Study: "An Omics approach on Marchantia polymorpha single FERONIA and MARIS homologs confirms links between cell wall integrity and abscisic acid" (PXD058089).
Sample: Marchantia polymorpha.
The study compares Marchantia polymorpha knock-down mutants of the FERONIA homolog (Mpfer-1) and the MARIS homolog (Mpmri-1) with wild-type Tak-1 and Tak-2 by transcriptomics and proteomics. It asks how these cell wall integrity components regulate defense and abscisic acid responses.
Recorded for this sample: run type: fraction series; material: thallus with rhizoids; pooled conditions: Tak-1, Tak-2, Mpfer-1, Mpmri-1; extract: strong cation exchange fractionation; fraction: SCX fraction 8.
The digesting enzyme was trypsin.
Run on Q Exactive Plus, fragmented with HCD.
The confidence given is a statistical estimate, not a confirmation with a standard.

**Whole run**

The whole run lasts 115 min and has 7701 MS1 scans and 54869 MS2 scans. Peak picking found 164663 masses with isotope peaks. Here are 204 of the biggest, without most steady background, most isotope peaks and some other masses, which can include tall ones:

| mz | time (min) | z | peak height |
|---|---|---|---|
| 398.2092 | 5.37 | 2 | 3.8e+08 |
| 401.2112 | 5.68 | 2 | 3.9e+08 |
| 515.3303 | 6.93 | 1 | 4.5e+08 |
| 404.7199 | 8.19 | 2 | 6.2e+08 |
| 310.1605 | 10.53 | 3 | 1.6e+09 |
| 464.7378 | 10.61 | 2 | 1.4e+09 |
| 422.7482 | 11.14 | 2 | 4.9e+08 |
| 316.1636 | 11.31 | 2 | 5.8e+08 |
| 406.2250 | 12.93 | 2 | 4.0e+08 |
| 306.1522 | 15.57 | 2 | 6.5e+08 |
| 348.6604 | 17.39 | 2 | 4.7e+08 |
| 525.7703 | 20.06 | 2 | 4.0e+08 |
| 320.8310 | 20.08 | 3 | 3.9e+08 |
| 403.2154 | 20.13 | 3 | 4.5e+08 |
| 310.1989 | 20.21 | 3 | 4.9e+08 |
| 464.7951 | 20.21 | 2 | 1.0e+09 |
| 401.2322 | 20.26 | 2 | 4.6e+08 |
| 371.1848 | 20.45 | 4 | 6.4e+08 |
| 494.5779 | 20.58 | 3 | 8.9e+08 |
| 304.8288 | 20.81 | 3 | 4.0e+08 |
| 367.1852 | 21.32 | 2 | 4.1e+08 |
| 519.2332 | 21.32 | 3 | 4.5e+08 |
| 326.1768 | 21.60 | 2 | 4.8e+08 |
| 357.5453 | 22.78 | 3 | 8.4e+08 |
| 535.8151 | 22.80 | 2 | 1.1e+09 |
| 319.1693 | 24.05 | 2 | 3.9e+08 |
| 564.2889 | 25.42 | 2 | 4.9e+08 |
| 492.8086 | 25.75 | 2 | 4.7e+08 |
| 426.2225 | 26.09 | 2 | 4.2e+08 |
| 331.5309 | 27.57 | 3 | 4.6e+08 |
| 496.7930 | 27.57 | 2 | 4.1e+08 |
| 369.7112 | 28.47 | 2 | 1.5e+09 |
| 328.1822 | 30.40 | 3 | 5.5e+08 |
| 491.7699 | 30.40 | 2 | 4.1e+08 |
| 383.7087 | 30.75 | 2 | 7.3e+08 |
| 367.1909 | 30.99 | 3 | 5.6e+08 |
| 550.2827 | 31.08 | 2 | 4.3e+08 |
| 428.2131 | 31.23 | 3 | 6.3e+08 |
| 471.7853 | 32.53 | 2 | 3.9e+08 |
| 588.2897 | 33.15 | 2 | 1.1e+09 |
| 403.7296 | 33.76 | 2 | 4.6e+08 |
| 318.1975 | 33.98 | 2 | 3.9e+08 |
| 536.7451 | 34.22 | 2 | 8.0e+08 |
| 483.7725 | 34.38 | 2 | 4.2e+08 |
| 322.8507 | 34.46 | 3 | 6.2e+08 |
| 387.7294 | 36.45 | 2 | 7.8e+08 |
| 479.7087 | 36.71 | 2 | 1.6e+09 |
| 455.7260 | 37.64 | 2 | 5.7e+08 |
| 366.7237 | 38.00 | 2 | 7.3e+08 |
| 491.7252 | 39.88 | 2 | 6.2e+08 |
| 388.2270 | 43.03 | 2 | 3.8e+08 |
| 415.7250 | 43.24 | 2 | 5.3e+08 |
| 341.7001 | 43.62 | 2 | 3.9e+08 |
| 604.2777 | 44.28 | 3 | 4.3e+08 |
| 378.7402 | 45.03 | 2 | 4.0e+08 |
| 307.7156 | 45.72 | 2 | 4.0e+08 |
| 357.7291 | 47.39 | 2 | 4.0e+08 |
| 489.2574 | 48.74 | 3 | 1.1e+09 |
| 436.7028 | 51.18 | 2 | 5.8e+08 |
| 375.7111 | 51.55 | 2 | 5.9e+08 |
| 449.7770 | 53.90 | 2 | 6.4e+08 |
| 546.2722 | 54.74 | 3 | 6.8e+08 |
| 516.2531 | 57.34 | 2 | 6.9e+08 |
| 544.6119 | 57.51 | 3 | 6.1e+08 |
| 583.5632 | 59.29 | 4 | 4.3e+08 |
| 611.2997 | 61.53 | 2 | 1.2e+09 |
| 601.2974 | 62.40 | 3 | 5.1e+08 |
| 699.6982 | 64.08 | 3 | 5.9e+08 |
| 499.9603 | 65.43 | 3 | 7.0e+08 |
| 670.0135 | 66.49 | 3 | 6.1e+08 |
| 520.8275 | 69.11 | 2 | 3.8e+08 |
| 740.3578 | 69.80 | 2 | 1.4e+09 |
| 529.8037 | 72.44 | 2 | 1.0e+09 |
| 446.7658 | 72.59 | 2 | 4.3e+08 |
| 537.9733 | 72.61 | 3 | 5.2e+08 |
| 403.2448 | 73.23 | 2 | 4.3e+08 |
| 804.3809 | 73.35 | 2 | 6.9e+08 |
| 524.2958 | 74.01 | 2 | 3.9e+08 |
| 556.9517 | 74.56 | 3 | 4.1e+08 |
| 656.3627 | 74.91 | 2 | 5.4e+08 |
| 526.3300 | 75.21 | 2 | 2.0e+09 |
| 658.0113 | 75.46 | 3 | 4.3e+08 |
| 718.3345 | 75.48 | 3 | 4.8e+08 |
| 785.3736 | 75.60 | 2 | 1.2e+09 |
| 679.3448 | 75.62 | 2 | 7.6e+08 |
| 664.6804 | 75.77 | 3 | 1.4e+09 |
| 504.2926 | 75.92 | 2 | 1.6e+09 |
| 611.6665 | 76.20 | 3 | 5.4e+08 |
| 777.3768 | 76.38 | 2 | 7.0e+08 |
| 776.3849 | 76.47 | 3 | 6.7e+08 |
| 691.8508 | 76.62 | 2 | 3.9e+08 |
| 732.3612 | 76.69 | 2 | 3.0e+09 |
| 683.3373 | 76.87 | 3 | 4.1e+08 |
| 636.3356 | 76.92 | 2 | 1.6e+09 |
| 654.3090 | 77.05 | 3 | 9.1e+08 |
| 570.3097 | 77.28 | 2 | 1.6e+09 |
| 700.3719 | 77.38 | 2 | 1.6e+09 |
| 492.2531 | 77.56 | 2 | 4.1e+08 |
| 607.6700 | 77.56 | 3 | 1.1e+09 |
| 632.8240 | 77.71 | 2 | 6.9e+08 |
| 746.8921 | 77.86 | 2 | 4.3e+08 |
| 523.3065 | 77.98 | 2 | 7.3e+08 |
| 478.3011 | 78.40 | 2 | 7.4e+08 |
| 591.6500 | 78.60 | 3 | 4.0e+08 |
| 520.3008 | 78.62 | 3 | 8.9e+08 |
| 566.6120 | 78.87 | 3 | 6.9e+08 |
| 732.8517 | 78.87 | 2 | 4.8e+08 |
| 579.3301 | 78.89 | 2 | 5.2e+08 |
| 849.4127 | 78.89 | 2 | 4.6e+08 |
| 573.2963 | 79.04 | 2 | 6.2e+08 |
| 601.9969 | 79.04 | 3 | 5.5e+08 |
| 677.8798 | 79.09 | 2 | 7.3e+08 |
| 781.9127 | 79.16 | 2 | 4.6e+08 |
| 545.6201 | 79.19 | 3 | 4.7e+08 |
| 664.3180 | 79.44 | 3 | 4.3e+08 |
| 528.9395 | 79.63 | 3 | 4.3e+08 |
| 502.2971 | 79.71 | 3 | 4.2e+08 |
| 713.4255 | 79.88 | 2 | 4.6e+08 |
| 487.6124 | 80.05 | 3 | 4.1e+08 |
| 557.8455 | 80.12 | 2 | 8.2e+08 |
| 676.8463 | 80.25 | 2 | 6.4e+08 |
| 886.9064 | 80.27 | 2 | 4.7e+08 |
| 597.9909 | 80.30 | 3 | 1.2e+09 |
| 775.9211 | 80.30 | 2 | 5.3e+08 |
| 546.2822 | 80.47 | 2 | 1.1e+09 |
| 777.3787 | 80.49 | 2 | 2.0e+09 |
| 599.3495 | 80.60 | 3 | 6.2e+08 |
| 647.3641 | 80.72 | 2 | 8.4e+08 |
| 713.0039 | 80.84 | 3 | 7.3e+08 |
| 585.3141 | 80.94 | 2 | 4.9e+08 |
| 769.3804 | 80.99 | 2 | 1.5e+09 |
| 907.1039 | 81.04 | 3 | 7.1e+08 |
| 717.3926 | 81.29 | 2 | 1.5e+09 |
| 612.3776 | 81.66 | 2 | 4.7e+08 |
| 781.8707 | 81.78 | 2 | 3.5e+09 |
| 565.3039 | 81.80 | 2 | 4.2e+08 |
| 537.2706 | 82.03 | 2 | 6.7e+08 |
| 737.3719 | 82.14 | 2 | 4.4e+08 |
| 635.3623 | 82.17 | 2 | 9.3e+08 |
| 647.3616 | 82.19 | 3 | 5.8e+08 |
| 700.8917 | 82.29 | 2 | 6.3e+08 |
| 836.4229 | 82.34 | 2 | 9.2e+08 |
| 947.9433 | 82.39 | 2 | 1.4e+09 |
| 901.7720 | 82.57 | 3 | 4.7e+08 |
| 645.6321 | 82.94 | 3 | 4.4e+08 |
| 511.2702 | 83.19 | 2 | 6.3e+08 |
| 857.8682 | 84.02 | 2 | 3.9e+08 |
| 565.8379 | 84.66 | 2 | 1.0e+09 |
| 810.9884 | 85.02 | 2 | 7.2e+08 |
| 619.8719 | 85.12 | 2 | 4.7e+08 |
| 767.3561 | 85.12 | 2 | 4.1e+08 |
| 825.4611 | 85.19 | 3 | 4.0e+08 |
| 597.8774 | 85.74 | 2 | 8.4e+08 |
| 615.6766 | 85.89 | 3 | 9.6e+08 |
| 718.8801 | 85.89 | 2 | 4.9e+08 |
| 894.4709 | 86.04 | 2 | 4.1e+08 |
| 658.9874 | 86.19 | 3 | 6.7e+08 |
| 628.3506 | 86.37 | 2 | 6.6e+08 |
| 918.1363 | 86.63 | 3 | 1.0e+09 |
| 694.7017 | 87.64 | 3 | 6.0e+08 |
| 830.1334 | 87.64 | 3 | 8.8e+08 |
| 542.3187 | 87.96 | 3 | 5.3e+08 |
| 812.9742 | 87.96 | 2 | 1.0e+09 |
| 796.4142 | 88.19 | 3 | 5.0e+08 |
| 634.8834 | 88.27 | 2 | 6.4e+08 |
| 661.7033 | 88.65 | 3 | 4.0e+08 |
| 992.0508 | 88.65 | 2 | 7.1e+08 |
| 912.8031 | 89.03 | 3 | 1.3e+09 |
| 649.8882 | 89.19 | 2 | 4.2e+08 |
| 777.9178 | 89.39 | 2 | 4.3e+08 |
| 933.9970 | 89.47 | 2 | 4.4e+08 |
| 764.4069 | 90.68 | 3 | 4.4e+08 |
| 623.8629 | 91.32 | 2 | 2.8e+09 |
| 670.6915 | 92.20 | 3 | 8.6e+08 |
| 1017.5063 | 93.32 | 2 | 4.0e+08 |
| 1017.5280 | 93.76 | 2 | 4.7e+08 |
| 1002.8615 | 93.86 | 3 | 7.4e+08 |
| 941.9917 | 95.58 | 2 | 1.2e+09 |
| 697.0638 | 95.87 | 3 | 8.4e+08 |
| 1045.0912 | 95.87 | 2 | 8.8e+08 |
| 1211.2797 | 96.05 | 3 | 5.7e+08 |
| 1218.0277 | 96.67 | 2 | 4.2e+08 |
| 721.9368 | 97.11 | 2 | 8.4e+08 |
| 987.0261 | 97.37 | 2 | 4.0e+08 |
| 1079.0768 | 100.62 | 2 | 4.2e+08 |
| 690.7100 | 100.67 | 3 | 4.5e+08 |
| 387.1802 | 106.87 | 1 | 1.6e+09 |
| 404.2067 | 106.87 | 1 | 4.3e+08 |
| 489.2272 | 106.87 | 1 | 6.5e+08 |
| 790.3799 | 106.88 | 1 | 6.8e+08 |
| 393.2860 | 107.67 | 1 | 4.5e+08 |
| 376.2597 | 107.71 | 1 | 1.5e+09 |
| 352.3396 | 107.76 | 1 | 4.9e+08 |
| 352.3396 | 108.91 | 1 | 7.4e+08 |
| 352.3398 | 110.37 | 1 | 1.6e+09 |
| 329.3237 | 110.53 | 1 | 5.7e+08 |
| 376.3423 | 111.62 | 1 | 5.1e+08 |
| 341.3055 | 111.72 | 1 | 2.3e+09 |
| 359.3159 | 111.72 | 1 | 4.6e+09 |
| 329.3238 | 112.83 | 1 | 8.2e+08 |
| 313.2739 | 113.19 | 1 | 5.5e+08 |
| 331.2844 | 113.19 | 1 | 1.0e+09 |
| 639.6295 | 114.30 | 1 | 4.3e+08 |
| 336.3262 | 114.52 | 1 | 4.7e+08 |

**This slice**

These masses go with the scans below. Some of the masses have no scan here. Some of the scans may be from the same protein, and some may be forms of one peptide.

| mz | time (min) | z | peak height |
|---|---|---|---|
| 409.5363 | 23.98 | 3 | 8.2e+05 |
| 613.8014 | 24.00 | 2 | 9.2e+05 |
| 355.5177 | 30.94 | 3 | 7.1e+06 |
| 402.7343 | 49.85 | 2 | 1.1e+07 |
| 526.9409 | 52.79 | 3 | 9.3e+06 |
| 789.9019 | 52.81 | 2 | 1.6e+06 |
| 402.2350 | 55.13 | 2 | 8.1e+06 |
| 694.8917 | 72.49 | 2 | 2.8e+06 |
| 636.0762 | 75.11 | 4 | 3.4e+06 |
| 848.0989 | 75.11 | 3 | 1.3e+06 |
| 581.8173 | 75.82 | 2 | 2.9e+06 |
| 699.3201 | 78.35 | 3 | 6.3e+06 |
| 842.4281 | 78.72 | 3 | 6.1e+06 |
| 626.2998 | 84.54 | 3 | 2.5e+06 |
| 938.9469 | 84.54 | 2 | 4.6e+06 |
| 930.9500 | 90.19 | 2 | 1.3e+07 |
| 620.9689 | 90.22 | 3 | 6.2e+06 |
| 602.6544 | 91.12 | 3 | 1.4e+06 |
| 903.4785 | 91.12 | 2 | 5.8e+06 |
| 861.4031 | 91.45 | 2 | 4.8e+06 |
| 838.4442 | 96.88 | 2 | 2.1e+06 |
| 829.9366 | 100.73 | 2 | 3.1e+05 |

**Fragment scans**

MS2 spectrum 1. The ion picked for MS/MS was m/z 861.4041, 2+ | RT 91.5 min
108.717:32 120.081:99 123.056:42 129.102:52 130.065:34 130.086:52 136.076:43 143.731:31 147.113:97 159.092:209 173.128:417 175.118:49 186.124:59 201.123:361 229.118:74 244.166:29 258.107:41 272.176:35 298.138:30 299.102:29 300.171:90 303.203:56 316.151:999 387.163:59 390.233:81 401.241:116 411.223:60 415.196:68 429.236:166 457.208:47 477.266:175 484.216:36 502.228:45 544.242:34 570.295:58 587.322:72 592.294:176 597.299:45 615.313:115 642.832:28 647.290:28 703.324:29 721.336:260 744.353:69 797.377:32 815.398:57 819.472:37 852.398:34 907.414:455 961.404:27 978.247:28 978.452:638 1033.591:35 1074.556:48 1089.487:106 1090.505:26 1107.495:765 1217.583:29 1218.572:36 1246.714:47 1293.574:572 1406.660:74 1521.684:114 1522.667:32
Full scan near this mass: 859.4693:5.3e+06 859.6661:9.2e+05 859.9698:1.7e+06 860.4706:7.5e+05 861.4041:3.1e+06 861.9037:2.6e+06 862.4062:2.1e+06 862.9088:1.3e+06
ID: SLDLWEAWEDSSGVK 99%
Source protein: C-terminal of Roc (COR) domain-containing protein (Mp_zg00970, A0A679E1S7)
What each peak is: 316.151 b3; 1107.495 y10; 978.452 y9; 1293.574 y11; 907.414 y8; 173.128 a2; 201.123 b2; 721.336 y7; 159.092 imm W; 592.294 y6; 477.266 y5; 429.236 b4; 401.241 a4; 615.313 b5; 1521.684 y13; 1089.487 y10-H2O; 147.113 y1; 300.171 internal-LW; 390.233 y4; 229.118 internal-LD; 1406.660 y12; 587.322 a5; 744.353 b6; 415.196 internal-DLW; 411.223 b4-H2O; 387.163 internal-WEA; 815.398 b7; 303.203 y3; 129.102 y1-H2O; 130.086 y1-NH3; 597.299 b5-H2O; 272.176 internal-LW-CO; 852.398 precursor-H2O^2+; 544.242 internal-DLWE; 797.377 b7-H2O; 298.138 b3-H2O; 703.324 y7-H2O; 647.290 y11^2+

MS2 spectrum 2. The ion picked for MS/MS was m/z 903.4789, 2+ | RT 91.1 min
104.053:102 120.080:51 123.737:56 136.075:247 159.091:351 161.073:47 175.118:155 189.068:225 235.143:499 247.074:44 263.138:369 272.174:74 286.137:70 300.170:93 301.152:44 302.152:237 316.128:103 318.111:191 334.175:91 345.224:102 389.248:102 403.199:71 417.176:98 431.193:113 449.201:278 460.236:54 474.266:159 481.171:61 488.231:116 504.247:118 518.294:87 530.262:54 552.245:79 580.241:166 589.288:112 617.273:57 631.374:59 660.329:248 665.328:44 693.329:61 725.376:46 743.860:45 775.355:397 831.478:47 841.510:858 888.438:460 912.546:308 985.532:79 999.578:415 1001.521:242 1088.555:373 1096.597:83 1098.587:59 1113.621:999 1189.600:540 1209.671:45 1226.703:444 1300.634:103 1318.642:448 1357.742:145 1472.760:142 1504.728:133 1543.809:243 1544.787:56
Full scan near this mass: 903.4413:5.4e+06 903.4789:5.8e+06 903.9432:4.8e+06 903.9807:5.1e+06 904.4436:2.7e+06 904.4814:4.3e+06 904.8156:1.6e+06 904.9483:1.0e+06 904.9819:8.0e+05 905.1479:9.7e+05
ID: YVADMINSAPLLETLR 99%
Source protein: C-terminal of Roc (COR) domain-containing protein (Mp_zg00970, A0A679E1S7)
What each peak is: 1113.621 y10; 841.510 y7; 235.143 a2; 1226.703 y11; 999.578 y9; 263.138 b2; 912.546 y8; 449.201 b4; 136.075 imm Y; 1543.809 y14; 318.111 internal-ADM; 580.241 b5; 175.118 y1; 1357.742 y12; 1472.760 y13; 431.193 b4-H2O; 104.053 imm M; 389.248 y3; 417.176 internal-VADM; 334.175 b3; 518.294 y4; 1096.597 y10-NH3; 552.245 a5; 286.137 internal-VAD; 693.329 b6; 631.374 y5; 1209.671 y11-NH3; 665.328 a6; 247.074 internal-DM
Looks chimeric with: GMLWETSLLDADEGIR, 2+, precursor 903.44. Ions: 189.068 b2; 302.152 b3; 345.224 y3; 474.266 y4; 488.231 b4; 589.288 y5; 617.273 b5; 660.329 y6; 775.355 y7; 888.438 y8; 1001.521 y9; 1088.555 y10; 1189.600 y11; 1318.642 y12; 1504.728 y13

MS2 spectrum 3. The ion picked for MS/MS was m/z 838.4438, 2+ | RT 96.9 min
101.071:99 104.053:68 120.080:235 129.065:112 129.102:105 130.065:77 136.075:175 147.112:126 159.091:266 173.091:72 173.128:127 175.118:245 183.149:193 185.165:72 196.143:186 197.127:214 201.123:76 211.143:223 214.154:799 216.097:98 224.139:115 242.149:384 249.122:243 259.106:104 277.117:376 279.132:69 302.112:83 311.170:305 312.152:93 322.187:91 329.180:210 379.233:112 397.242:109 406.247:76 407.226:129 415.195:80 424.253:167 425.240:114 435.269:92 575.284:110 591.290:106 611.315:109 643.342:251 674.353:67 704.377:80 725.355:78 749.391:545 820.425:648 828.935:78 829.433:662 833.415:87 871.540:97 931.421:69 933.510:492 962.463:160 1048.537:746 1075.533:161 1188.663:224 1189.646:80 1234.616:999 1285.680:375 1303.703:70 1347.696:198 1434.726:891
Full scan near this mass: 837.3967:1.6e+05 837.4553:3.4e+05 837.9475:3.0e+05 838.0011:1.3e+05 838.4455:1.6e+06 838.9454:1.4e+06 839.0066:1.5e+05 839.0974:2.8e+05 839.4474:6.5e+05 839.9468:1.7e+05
ID: QISIWDLAGQEIFR 99%
Source protein: C-terminal of Roc (COR) domain-containing protein (Mp_zg00970, A0A679E1S7)
What each peak is: 1234.616 y10; 1434.726 y12; 214.154 a2; 1048.537 y9; 829.433 precursor-H2O^2+; 820.425 y7; 749.391 y6; 933.510 y8; 242.149 b2; 311.170 b3-H2O; 159.091 imm W; 175.118 y1; 120.080 imm F; 329.180 b3; 1347.696 y11; 424.253 b4-H2O; 173.128 internal-IS-CO; 224.139 b2-H2O; 425.240 b4-NH3; 129.065 internal-AG; 611.315 b5-NH3; 101.071 a1; 312.152 b3-NH3; 435.269 y3; 322.187 y2; 302.112 internal-WD; 415.195 internal-IWD; 725.355 b6-H2O; 201.123 internal-IS; 674.353 y11^2+

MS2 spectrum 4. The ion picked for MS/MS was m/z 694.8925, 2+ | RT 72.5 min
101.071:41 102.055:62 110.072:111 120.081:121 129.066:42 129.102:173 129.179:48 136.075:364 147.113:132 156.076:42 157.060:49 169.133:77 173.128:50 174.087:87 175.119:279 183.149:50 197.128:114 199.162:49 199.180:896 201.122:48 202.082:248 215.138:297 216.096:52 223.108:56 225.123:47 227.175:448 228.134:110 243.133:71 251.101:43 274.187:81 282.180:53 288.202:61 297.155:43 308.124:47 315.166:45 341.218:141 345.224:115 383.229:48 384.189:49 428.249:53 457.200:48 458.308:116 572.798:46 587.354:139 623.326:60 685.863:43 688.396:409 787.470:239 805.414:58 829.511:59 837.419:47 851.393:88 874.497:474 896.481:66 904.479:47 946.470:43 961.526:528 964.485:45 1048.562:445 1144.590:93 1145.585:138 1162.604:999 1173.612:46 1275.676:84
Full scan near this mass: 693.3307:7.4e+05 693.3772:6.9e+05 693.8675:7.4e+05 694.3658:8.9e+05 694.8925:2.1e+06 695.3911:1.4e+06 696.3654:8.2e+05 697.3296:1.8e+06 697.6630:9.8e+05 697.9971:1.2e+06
ID: ILNSSSVTELAVR 99%
Source protein: C-terminal of Roc (COR) domain-containing protein (Mp_zg00970, A0A679E1S7)
What each peak is: 1162.604 y11; 199.180 a2; 961.526 y9; 874.497 y8; 227.175 b2; 1048.562 y10; 688.396 y6; 215.138 internal-EL-CO; 175.119 y1; 202.082 internal-NS; 787.470 y7; 341.218 b3; 587.354 y5; 1145.585 y11-NH3; 458.308 y4; 345.224 y3; 228.134 internal-LN; 1144.590 y11-H2O; 174.087 internal-NS-CO; 1275.676 y12; 274.187 y2; 243.133 internal-EL; 102.055 imm E; 428.249 b4; 173.128 internal-VT-CO; 201.122 internal-VT; 225.123 internal-EL-H2O; 572.798 y11-H2O^2+; 315.166 internal-LNS; 297.155 internal-LNS-H2O

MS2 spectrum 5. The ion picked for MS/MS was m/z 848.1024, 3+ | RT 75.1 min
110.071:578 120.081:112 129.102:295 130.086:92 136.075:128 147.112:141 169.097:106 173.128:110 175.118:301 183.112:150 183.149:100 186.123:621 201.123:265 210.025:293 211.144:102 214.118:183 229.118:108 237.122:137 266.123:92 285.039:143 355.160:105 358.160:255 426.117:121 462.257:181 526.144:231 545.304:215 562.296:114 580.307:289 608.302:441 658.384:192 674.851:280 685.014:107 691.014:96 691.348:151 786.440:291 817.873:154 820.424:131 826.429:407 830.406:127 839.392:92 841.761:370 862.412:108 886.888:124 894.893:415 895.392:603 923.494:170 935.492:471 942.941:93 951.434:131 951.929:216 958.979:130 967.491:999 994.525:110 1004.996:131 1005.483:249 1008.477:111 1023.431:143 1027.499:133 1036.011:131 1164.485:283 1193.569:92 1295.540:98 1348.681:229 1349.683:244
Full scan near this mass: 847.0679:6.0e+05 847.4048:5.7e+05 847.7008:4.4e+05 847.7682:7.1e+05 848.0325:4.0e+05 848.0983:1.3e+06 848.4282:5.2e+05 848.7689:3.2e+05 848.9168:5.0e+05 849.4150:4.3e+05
ID: EVELHPLVM[Oxidation]EPEQAHQLGEAIR picked at isotope +1 98%
Source protein: C-terminal of Roc (COR) domain-containing protein (Mp_zg00970, A0A679E1S7)
What each peak is: 967.491 y17^2+; 110.071 imm H; 935.492 y17-CH4SO^2+; 608.302 b5; 826.429 precursor-CH4SO^3+; 841.761 precursor-H2O^3+; 175.118 y1; 786.440 y7; 580.307 a5; 674.851 y12^2+; 201.123 a2; 358.160 b3; 1349.683 y12 isotope; 1348.681 y12; 545.304 y5; 658.384 y6; 462.257 y8^2+; 923.494 y8; 1027.499 b18^2+; 1036.011 y18^2+; 958.979 y17-NH3^2+; 994.525 y9; 229.118 b2; 862.412 y15^2+; 355.160 internal-PEQ; 211.144 internal-PL; 183.149 internal-PL-CO; 1193.569 b10; 266.123 internal-HQ

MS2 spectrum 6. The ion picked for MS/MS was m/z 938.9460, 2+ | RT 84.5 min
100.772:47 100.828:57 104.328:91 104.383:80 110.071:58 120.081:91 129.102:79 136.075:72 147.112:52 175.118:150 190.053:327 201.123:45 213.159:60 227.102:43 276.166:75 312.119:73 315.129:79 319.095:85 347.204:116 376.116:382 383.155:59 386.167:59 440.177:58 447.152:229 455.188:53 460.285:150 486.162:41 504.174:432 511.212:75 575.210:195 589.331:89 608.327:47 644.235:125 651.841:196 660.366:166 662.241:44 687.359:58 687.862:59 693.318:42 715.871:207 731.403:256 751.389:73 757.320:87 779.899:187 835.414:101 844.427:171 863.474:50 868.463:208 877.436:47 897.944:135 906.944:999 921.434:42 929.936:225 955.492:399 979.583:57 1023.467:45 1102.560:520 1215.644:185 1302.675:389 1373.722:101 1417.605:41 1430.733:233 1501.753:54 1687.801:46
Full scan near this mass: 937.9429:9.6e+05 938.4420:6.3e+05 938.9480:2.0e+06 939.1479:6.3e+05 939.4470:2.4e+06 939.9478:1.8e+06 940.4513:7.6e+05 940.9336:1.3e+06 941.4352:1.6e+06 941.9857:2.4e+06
ID: [Acetyl]-M[Oxidation]EGAGASIFSHAAELATR 99%
Source protein: C-terminal of Roc (COR) domain-containing protein (Mp_zg00970, A0A679E1S7)
What each peak is: 906.944 precursor-CH4SO^2+; 1102.560 y10; 504.174 b5; 955.492 y9; 1302.675 y12; 376.116 b3; 190.053 b1; 731.403 y7; 1430.733 y14; 447.152 b4; 929.936 precursor-H2O^2+; 868.463 y8; 715.871 y14^2+; 651.841 y12^2+; 575.210 b6; 779.899 y16^2+; 1215.644 y11; 844.427 y17^2+; 660.366 y6; 175.118 y1; 460.285 y4; 644.235 b7-H2O; 347.204 y3; 1373.722 y13; 835.414 y17-H2O^2+; 120.081 imm F; 589.331 y5; 757.320 b8-H2O; 319.095 b2; 315.129 internal-EGAG; 511.212 b6-CH4SO; 276.166 y2; 751.389 y15^2+; 312.119 b3-CH4SO; 687.862 y13^2+ isotope; 383.155 b4-CH4SO; 110.071 imm H; 687.359 y13^2+; 440.177 b5-CH4SO; 608.327 y11^2+; 201.123 internal-SI; 662.241 b7; 1417.605 b14; 486.162 b5-H2O

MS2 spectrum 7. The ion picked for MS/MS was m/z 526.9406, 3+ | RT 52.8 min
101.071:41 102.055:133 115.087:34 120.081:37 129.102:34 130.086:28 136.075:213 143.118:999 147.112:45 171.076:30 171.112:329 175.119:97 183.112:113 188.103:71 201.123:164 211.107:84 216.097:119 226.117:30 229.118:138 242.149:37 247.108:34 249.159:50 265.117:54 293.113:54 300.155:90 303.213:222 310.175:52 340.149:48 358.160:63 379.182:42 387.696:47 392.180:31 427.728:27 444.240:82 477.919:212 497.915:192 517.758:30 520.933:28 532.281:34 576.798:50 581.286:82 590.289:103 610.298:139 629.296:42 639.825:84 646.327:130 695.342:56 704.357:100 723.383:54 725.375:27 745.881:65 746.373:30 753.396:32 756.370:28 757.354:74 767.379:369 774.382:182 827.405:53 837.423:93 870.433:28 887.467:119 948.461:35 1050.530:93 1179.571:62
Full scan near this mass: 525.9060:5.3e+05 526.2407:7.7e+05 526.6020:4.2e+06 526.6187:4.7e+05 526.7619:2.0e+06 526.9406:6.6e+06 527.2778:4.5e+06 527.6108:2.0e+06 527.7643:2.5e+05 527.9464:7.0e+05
ID: GIEVEYLQNNDKR picked at isotope +1 90%
Source protein: C-terminal of Roc (COR) domain-containing protein (Mp_zg00970, A0A679E1S7)
What each peak is: 143.118 a2; 171.112 b2; 303.213 y2; 136.075 imm Y; 774.382 y6; 201.123 internal-EV-CO; 229.118 internal-EV; 102.055 imm E; 646.327 y5; 887.467 y7; 590.289 y9^2+; 175.119 y1; 1050.530 y8; 300.155 b3; 211.107 internal-EV-H2O; 639.825 y10^2+; 581.286 y9-H2O^2+; 444.240 y7^2+; 757.354 y6-NH3; 358.160 internal-EVE; 1179.571 y9; 695.342 y11-H2O^2+; 293.113 internal-EY; 265.117 internal-EY-CO; 340.149 internal-EVE-H2O; 387.696 y6^2+; 379.182 y6-NH3^2+; 629.296 y5-NH3; 101.071 imm Q; 242.149 internal-LQ; 532.281 y4; 392.180 internal-VEY; 756.370 y6-H2O; 870.433 y7-NH3

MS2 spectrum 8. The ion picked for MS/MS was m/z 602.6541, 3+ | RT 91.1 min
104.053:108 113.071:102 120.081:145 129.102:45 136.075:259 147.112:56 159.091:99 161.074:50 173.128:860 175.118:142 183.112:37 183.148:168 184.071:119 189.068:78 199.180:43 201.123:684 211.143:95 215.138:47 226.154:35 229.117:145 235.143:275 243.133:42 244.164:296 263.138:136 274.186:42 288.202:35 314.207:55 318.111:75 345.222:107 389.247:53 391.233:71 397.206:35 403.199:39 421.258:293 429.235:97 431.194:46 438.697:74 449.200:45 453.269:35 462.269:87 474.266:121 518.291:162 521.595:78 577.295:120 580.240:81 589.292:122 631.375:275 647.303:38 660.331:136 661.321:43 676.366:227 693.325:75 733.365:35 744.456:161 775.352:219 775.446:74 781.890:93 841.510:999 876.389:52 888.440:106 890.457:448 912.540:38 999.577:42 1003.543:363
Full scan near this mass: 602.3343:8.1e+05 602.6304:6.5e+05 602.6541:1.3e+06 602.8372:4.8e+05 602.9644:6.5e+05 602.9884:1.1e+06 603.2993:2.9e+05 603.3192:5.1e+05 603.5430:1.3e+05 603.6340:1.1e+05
Same neutral mass as scan 2, at another charge and at about the same time. Recurring here: that scan's b6, y1, y3, y4, y5, y7, y8 and y9.
ID: YVADMINSAPLLETLR 99%
Source protein: C-terminal of Roc (COR) domain-containing protein (Mp_zg00970, A0A679E1S7)
What each peak is: 841.510 y7; 421.258 y7^2+; 631.375 y5; 235.143 a2; 136.075 imm Y; 518.291 y4; 744.456 y6; 175.118 y1; 263.138 b2; 104.053 imm M; 580.240 b5; 693.325 b6; 318.111 internal-ADM; 389.247 y3; 876.389 b8-H2O; 431.194 b4-H2O; 449.200 b4; 999.577 y9; 912.540 y8; 288.202 y2; 453.269 internal-PLLE
Looks chimeric with: GMLWETSLLDADEGIR, 3+, precursor 602.63. Ions: 189.068 b2; 345.222 y3; 474.266 y4; 589.292 y5; 660.331 y6; 775.352 y7; 888.440 y8

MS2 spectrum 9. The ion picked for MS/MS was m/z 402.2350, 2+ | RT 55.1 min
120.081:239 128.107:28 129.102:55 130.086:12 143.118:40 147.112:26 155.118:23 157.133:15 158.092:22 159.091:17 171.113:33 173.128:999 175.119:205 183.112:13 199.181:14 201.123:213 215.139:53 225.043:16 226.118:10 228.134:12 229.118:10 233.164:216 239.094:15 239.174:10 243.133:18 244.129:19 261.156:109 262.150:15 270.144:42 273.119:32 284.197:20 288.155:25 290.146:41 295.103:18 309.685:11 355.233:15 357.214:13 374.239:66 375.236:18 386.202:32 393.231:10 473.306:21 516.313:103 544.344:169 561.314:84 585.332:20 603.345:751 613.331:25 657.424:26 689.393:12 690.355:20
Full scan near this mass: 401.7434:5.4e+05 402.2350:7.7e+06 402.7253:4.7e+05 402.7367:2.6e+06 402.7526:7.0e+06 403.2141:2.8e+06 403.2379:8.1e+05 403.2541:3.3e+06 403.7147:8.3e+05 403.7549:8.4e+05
ID: SLSILDR 35%
Source protein: C-terminal of Roc (COR) domain-containing protein (Mp_zg00970, A0A679E1S7), if the peptide is right
What each peak is: 173.128 a2; 603.345 y5; 201.123 b2; 175.119 y1; 516.313 y4; 270.144 b3-H2O; 290.146 y2; 273.119 y2-NH3; 386.202 y3-NH3; 288.155 b3; 158.092 y1-NH3; 585.332 y5-H2O; 183.112 b2-H2O; 229.118 internal-LD; 393.231 precursor-H2O^2+
Looks chimeric with: FIAVLNK, 2+, precursor 402.75. Ions: 147.112 y1; 261.156 y2; 374.239 y3; 473.306 y4; 544.344 y5; 657.424 y6

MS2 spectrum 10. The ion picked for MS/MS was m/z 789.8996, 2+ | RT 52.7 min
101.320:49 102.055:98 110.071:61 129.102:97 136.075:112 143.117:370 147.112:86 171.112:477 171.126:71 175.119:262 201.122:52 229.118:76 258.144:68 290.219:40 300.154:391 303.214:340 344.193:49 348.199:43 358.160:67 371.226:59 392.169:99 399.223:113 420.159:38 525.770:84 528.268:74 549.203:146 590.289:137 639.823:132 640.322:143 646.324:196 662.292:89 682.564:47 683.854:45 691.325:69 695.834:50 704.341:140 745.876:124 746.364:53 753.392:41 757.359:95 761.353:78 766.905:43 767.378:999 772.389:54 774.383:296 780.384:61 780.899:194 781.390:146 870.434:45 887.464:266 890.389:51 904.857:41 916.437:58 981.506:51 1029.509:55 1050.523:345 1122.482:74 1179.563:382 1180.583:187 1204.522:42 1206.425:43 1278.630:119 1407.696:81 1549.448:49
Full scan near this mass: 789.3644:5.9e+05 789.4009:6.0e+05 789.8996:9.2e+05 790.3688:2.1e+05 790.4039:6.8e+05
ID: GIEVEYLQNNDKR picked at isotope +1 99%
Source protein: C-terminal of Roc (COR) domain-containing protein (Mp_zg00970, A0A679E1S7)
What each peak is: 171.112 b2; 300.154 b3; 1179.563 y9; 143.117 a2; 1050.523 y8; 303.214 y2; 774.383 y6; 887.464 y7; 175.119 y1; 646.324 y5; 640.322 y10^2+ isotope; 704.341 y11^2+; 590.289 y9^2+; 639.823 y10^2+; 1278.630 y10; 399.223 b4; 136.075 imm Y; 102.055 imm E; 757.359 y6-NH3; 525.770 y8^2+; 1407.696 y11; 229.118 internal-EV; 528.268 b5; 691.325 b6; 358.160 internal-EVE; 780.384 precursor-H2O^2+; 371.226 a4; 201.122 internal-EV-CO; 695.834 y11-NH3^2+; 870.434 y7-NH3

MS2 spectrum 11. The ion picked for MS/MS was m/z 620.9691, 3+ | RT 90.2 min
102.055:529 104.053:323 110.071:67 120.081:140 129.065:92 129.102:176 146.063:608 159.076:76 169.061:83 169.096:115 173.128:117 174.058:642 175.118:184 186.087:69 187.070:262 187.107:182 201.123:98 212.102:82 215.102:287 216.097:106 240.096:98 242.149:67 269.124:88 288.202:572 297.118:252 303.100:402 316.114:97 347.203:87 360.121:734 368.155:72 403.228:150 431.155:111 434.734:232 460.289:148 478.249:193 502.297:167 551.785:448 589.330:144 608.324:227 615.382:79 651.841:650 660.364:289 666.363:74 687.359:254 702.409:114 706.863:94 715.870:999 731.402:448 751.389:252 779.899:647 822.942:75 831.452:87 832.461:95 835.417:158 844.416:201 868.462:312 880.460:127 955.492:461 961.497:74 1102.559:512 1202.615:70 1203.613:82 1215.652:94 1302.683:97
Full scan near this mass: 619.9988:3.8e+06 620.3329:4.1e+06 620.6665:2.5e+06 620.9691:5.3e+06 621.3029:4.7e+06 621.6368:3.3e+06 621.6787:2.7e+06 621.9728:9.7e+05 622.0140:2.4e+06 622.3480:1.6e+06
Relative to scan 6, the neutral mass is about 15.99 Da lighter. Shared peaks include scan 6's y11^2+, y12, y12^2+, y13^2+, y14^2+, y15^2+, y16^2+ and y17^2+. Moved by the same mass: scan 6's b1 to 174.058, b2 to 303.100, b3 to 360.121, b4 to 431.155.
ID: [Acetyl]-MEGAGASIFSHAAELATR 99%
Source protein: C-terminal of Roc (COR) domain-containing protein (Mp_zg00970, A0A679E1S7)
What each peak is: 715.870 y14^2+; 360.121 b3; 651.841 y12^2+; 779.899 y16^2+; 174.058 b1; 146.063 a1; 102.055 imm E; 1102.559 y10; 955.492 y9; 551.785 y10^2+; 731.402 y7; 303.100 b2; 104.053 imm M; 868.462 y8; 660.364 y6; 187.070 internal-EG; 687.359 y13^2+; 751.389 y15^2+; 434.734 y8^2+; 608.324 y11^2+; 844.416 y17^2+; 478.249 y9^2+; 175.118 y1; 835.417 y17-H2O^2+; 460.289 y4; 589.330 y5; 120.081 imm F; 173.128 internal-SI-CO; 431.155 b4; 216.097 internal-GAS; 201.123 internal-SI; 1302.683 y12; 1215.652 y11; 706.863 y14-H2O^2+; 129.065 internal-GA; 347.203 y3; 169.061 internal-EG-H2O; 159.076 internal-AS; 186.087 internal-GAG; 110.071 imm H
Looks chimeric with: VDAEIKEIEESLVDLR, 3+, precursor 620.00. Ions: 215.102 b2; 288.202 y2; 403.228 y3; 502.297 y4; 615.382 y5; 702.409 y6; 831.452 y7; 1202.615 y10

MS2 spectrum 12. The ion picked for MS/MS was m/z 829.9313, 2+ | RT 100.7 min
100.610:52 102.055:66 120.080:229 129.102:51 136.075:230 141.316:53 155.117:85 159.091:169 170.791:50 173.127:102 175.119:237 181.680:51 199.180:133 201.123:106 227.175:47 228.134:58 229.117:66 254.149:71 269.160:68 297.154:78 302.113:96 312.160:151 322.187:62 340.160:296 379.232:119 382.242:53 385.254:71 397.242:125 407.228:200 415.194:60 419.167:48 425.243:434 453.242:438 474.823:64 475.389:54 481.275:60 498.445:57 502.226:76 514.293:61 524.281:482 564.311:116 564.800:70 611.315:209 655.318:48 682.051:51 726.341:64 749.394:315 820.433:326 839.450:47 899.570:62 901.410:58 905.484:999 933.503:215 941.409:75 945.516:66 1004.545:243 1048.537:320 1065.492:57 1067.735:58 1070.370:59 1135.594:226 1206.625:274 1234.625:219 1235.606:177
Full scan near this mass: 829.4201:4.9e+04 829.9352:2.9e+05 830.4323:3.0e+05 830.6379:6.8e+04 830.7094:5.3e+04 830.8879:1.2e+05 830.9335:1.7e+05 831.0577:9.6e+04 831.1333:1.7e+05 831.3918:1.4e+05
Against scan 3, this peptide measures about 17.03 Da lighter. The peaks in common include that scan's y1, y2, y6, y7, y8, y9 and y10. Shifted by that mass: scan 3's b3 to 312.160.
ID: [Gln->pyro-Glu]-QISIWDLAGQEIFR 99%
Source protein: C-terminal of Roc (COR) domain-containing protein (Mp_zg00970, A0A679E1S7)
What each peak is: 425.243 b4; 820.433 y7; 1048.537 y9; 749.394 y6; 175.119 y1; 120.080 imm F; 1234.625 y10; 933.503 y8; 611.315 b5; 407.228 b4-H2O; 159.091 imm W; 312.160 b3; 397.242 a4; 564.311 y4; 502.226 internal-SIWD; 102.055 imm E; 726.341 b6; 322.187 y2; 415.194 internal-IWD

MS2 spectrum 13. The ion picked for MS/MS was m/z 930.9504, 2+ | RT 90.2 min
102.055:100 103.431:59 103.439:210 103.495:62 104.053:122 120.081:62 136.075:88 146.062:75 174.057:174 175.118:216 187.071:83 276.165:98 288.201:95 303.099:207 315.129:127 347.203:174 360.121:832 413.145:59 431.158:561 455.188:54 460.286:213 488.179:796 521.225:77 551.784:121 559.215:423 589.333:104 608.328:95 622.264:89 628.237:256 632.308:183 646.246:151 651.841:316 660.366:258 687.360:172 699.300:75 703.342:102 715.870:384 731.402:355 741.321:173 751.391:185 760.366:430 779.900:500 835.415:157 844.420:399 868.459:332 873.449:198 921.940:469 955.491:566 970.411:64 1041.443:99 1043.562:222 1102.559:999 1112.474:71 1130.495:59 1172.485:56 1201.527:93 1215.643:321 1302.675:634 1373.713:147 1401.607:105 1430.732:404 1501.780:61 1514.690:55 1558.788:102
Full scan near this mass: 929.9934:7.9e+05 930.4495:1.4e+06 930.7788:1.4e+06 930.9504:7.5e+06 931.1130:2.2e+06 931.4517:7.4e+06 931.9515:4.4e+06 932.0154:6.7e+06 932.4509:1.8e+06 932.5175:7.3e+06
The same neutral mass as scan 11, in a different charge state and at about the same time. The peaks in common include scan 11's y11^2+, y12, y12^2+, y13^2+, y14^2+, y15^2+, y16^2+ and y17^2+.
ID: [Acetyl]-MEGAGASIFSHAAELATR 99%
Source protein: C-terminal of Roc (COR) domain-containing protein (Mp_zg00970, A0A679E1S7)
What each peak is: 1102.559 y10; 360.121 b3; 488.179 b5; 1302.675 y12; 955.491 y9; 431.158 b4; 779.900 y16^2+; 921.940 precursor-H2O^2+; 559.215 b6; 1430.732 y14; 844.420 y17^2+; 715.870 y14^2+; 731.402 y7; 868.459 y8; 1215.643 y11; 651.841 y12^2+; 660.366 y6; 628.237 b7-H2O; 175.118 y1; 460.286 y4; 303.099 b2; 751.391 y15^2+; 174.057 b1; 347.203 y3; 741.321 b8-H2O; 687.360 y13^2+; 835.415 y17-H2O^2+; 646.246 b7; 1373.713 y13; 315.129 internal-EGAG; 104.053 imm M; 551.784 y10^2+; 1401.607 b14; 589.333 y5; 1558.788 y16; 102.055 imm E; 276.165 y2; 608.328 y11^2+; 1201.527 b12; 187.071 internal-EG; 146.062 a1; 1112.474 b11-H2O; 120.081 imm F; 1501.780 y15; 413.145 b4-H2O; 1130.495 b11; 1514.690 b15
Looks chimeric with: LSHDSDSEVAMAATMSLGLIGAGTNNAR, 3+, precursor 930.44. Ions: 632.308 y6; 703.342 y7; 760.366 y8; 873.449 y9; 970.411 b9; 1041.443 b10; 1043.562 y11; 1172.485 b11

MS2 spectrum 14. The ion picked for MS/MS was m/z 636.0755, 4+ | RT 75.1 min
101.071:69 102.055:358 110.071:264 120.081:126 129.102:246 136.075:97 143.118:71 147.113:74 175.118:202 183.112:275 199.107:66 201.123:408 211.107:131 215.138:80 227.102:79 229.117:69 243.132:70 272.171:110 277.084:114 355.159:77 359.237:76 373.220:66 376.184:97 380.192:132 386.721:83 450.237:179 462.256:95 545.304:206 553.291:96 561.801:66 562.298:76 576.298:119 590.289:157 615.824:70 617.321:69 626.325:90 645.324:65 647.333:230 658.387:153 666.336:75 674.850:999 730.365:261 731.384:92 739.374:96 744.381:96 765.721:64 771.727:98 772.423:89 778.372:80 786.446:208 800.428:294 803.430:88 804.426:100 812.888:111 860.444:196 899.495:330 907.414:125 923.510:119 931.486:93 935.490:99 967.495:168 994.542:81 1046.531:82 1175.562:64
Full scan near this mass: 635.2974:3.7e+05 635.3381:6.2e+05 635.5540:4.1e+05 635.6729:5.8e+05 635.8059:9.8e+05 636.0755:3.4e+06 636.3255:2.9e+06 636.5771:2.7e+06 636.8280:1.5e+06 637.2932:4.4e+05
ID: EVELHPLVM[Oxidation]EPEQAHQLGEAIR 99%
Source protein: C-terminal of Roc (COR) domain-containing protein (Mp_zg00970, A0A679E1S7)
What each peak is: 674.850 y12^2+; 201.123 a2; 102.055 a1; 899.495 b8-H2O; 800.428 b7-H2O; 110.071 imm H; 730.365 y13-H2O^2+; 786.446 y7; 545.304 y5; 175.118 y1; 450.237 y12^3+; 967.495 y17^2+; 590.289 b5-H2O; 658.387 y6; 380.192 internal-ELH; 211.107 b2-H2O; 923.510 y8; 277.084 internal-M[Oxidation]E; 812.888 y14^2+; 935.490 y17-CH4SO^2+; 771.727 y20^3+; 739.374 y13^2+; 553.291 y10-NH3^2+; 462.256 y8^2+; 626.325 y11^2+; 1046.531 b9-H2O; 994.542 y9; 215.138 internal-EL-CO; 227.102 internal-EP; 355.159 internal-PEQ; 562.298 y10^2+ isotope; 359.237 y3; 666.336 b17^3+; 243.132 internal-EL; 101.071 imm Q; 229.117 b2; 617.321 y11-H2O^2+; 199.107 internal-EP-CO; 561.801 y10^2+; 645.324 y17^3+; 1175.562 b10-H2O

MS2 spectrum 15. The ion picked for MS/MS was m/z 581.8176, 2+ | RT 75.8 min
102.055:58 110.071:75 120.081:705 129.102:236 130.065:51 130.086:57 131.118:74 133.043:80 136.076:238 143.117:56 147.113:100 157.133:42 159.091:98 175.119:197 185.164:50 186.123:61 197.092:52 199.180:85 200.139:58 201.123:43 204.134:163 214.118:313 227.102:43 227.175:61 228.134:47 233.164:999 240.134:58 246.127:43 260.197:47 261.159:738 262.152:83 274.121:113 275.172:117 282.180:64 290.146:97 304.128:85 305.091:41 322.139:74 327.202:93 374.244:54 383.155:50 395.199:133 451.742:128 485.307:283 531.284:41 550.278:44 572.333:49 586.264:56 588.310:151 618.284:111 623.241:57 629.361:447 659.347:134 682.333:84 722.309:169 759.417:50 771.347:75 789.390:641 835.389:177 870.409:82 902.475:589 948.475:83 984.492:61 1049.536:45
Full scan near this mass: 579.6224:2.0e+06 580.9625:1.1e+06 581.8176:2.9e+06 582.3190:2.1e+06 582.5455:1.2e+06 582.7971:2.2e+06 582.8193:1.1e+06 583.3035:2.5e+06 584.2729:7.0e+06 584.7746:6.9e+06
ID: LFLC[Carbamidomethyl]GSPLAGK 65%; alternatively LFIC[Carbamidomethyl]GSPLAGK 35%
The I/L forms fit the peaks equally well.
Source protein: C-terminal of Roc (COR) domain-containing protein (Mp_zg00970, A0A679E1S7)
What each peak is (first sequence): 233.164 a2; 261.159 b2; 120.081 imm F; 789.390 y8; 902.475 y9; 629.361 y7; 485.307 y5; 129.102 y1-H2O; 204.134 y2; 395.199 y8^2+; 451.742 y9^2+; 275.172 y3; 274.121 internal-LC[Carbamidomethyl]; 147.113 y1; 133.043 imm C(cam); 282.180 internal-PLA; 186.123 y2-H2O; 130.086 y1-NH3; 374.244 b3; 572.333 y6; 1049.536 y10; 246.127 internal-LC[Carbamidomethyl]-CO; 305.091 internal-C[Carbamidomethyl]GS

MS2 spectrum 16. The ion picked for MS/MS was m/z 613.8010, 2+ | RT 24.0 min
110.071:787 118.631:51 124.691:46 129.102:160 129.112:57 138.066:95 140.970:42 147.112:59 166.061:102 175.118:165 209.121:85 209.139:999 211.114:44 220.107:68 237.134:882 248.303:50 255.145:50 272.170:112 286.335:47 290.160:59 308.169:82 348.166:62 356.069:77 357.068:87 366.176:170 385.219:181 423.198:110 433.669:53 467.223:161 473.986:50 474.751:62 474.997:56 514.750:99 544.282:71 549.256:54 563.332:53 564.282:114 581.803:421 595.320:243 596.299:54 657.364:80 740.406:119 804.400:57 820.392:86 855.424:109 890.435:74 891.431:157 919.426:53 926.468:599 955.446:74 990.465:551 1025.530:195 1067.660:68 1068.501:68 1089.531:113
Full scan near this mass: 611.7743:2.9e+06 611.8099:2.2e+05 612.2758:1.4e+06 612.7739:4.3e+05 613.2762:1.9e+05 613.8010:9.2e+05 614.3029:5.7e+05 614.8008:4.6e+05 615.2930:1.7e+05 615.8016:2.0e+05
ID: HVADM[Oxidation]INSAPR 99%
Source protein: a variant or close relative of C-terminal of Roc (COR) domain-containing protein (Mp_zg00970, A0A679E1S7)
What each peak is: 209.139 a2; 237.134 b2; 110.071 imm H; 926.468 y9-CH4SO; 990.465 y9; 581.803 precursor-CH4SO^2+; 1025.530 y10-CH4SO; 175.118 y1; 891.431 b9-CH4SO; 740.406 y7-CH4SO; 1089.531 y10; 272.170 y2; 423.198 b4; 855.424 y8-CH4SO; 820.392 b8-CH4SO; 308.169 b3; 657.364 y6; 544.282 y5; 290.160 b3-H2O; 129.112 imm R; 804.400 y7; 919.426 y8; 255.145 y2-NH3

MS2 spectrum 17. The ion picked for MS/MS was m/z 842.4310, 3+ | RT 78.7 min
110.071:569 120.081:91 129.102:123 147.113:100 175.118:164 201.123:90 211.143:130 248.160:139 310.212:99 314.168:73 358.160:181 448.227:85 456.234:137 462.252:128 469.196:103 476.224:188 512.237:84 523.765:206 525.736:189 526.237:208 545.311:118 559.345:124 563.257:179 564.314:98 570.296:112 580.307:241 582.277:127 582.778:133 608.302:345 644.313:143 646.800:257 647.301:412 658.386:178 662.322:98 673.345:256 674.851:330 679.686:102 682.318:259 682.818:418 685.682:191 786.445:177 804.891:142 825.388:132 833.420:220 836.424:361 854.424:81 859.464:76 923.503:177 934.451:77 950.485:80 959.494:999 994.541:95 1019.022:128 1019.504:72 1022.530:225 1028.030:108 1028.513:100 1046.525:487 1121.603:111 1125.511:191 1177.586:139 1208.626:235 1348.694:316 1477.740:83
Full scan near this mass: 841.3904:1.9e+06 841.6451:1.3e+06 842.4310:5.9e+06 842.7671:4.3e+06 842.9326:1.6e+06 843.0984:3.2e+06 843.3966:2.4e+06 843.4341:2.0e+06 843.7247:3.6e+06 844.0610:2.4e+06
Against scan 14, the neutral mass is about 16.00 Da lighter. The peaks in common include that scan's y1, y6, y7, y8, y8^2+, y9 and y12^2+. Moved by the same mass, divided by the ion's charge: scan 14's y14^2+ to 804.891, y17^2+ to 959.494.
ID: EVELHPLVMEPEQAHQLGEAIR 99%
Source protein: C-terminal of Roc (COR) domain-containing protein (Mp_zg00970, A0A679E1S7)
What each peak is: 959.494 y17^2+; 110.071 imm H; 836.424 precursor-H2O^3+; 608.302 b5; 674.851 y12^2+; 1348.694 y12; 580.307 a5; 358.160 b3; 563.257 internal-PEQAH; 658.386 y6; 786.445 y7; 923.503 y8; 175.118 y1; 804.891 y14^2+; 1177.586 b10; 211.143 internal-PL; 462.252 y8^2+; 1019.022 y18-H2O^2+; 570.296 internal-PLVME; 1028.030 y18^2+; 310.212 internal-PLV; 994.541 y9; 201.123 a2; 1477.740 y13; 854.424 y15^2+; 950.485 y17-H2O^2+; 934.451 b16^2+; 314.168 internal-EAI; 1019.504 b18^2+

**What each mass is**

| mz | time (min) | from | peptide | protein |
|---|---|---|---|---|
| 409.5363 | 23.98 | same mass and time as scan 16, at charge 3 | HVADM[Oxidation]INSAPR | a variant or close relative of C-terminal of Roc (COR) domain-containing protein (A0A679E1S7) |
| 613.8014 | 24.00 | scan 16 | HVADM[Oxidation]INSAPR | a variant or close relative of C-terminal of Roc (COR) domain-containing protein (A0A679E1S7) |
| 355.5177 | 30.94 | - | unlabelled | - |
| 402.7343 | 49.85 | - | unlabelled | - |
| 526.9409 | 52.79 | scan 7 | GIEVEYLQNNDKR picked at isotope +1 | C-terminal of Roc (COR) domain-containing protein (A0A679E1S7) |
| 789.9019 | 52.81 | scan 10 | GIEVEYLQNNDKR picked at isotope +1 | C-terminal of Roc (COR) domain-containing protein (A0A679E1S7) |
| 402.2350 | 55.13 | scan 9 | SLSILDR (only a guess) | C-terminal of Roc (COR) domain-containing protein (A0A679E1S7), if the peptide is right |
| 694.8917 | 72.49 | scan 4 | ILNSSSVTELAVR | C-terminal of Roc (COR) domain-containing protein (A0A679E1S7) |
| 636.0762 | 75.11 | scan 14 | EVELHPLVM[Oxidation]EPEQAHQLGEAIR | C-terminal of Roc (COR) domain-containing protein (A0A679E1S7) |
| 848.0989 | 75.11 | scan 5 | EVELHPLVM[Oxidation]EPEQAHQLGEAIR picked at isotope +1 | C-terminal of Roc (COR) domain-containing protein (A0A679E1S7) |
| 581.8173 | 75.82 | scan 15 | LFLC[Carbamidomethyl]GSPLAGK (I or L uncertain) | C-terminal of Roc (COR) domain-containing protein (A0A679E1S7) |
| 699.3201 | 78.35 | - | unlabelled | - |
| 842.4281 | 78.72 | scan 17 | EVELHPLVMEPEQAHQLGEAIR | C-terminal of Roc (COR) domain-containing protein (A0A679E1S7) |
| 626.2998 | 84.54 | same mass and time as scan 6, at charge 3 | [Acetyl]-M[Oxidation]EGAGASIFSHAAELATR | C-terminal of Roc (COR) domain-containing protein (A0A679E1S7) |
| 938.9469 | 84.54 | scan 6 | [Acetyl]-M[Oxidation]EGAGASIFSHAAELATR | C-terminal of Roc (COR) domain-containing protein (A0A679E1S7) |
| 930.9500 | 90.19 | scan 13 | [Acetyl]-MEGAGASIFSHAAELATR | C-terminal of Roc (COR) domain-containing protein (A0A679E1S7) |
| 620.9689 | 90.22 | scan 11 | [Acetyl]-MEGAGASIFSHAAELATR | C-terminal of Roc (COR) domain-containing protein (A0A679E1S7) |
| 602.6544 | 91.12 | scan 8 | YVADMINSAPLLETLR | C-terminal of Roc (COR) domain-containing protein (A0A679E1S7) |
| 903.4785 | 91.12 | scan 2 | YVADMINSAPLLETLR | C-terminal of Roc (COR) domain-containing protein (A0A679E1S7) |
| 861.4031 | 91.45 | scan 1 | SLDLWEAWEDSSGVK | C-terminal of Roc (COR) domain-containing protein (A0A679E1S7) |
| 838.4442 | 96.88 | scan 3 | QISIWDLAGQEIFR | C-terminal of Roc (COR) domain-containing protein (A0A679E1S7) |
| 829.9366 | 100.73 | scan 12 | [Gln->pyro-Glu]-QISIWDLAGQEIFR | C-terminal of Roc (COR) domain-containing protein (A0A679E1S7) |

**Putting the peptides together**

- Scans 1, 2, 3, 4, 5, 6, 7, 8, 10, 11, 12, 13, 14, 15, 16 and 17: 9 peptides of C-terminal of Roc (COR) domain-containing protein (Mp_zg00970, A0A679E1S7) or of its close relatives. Scan 9 may belong here too.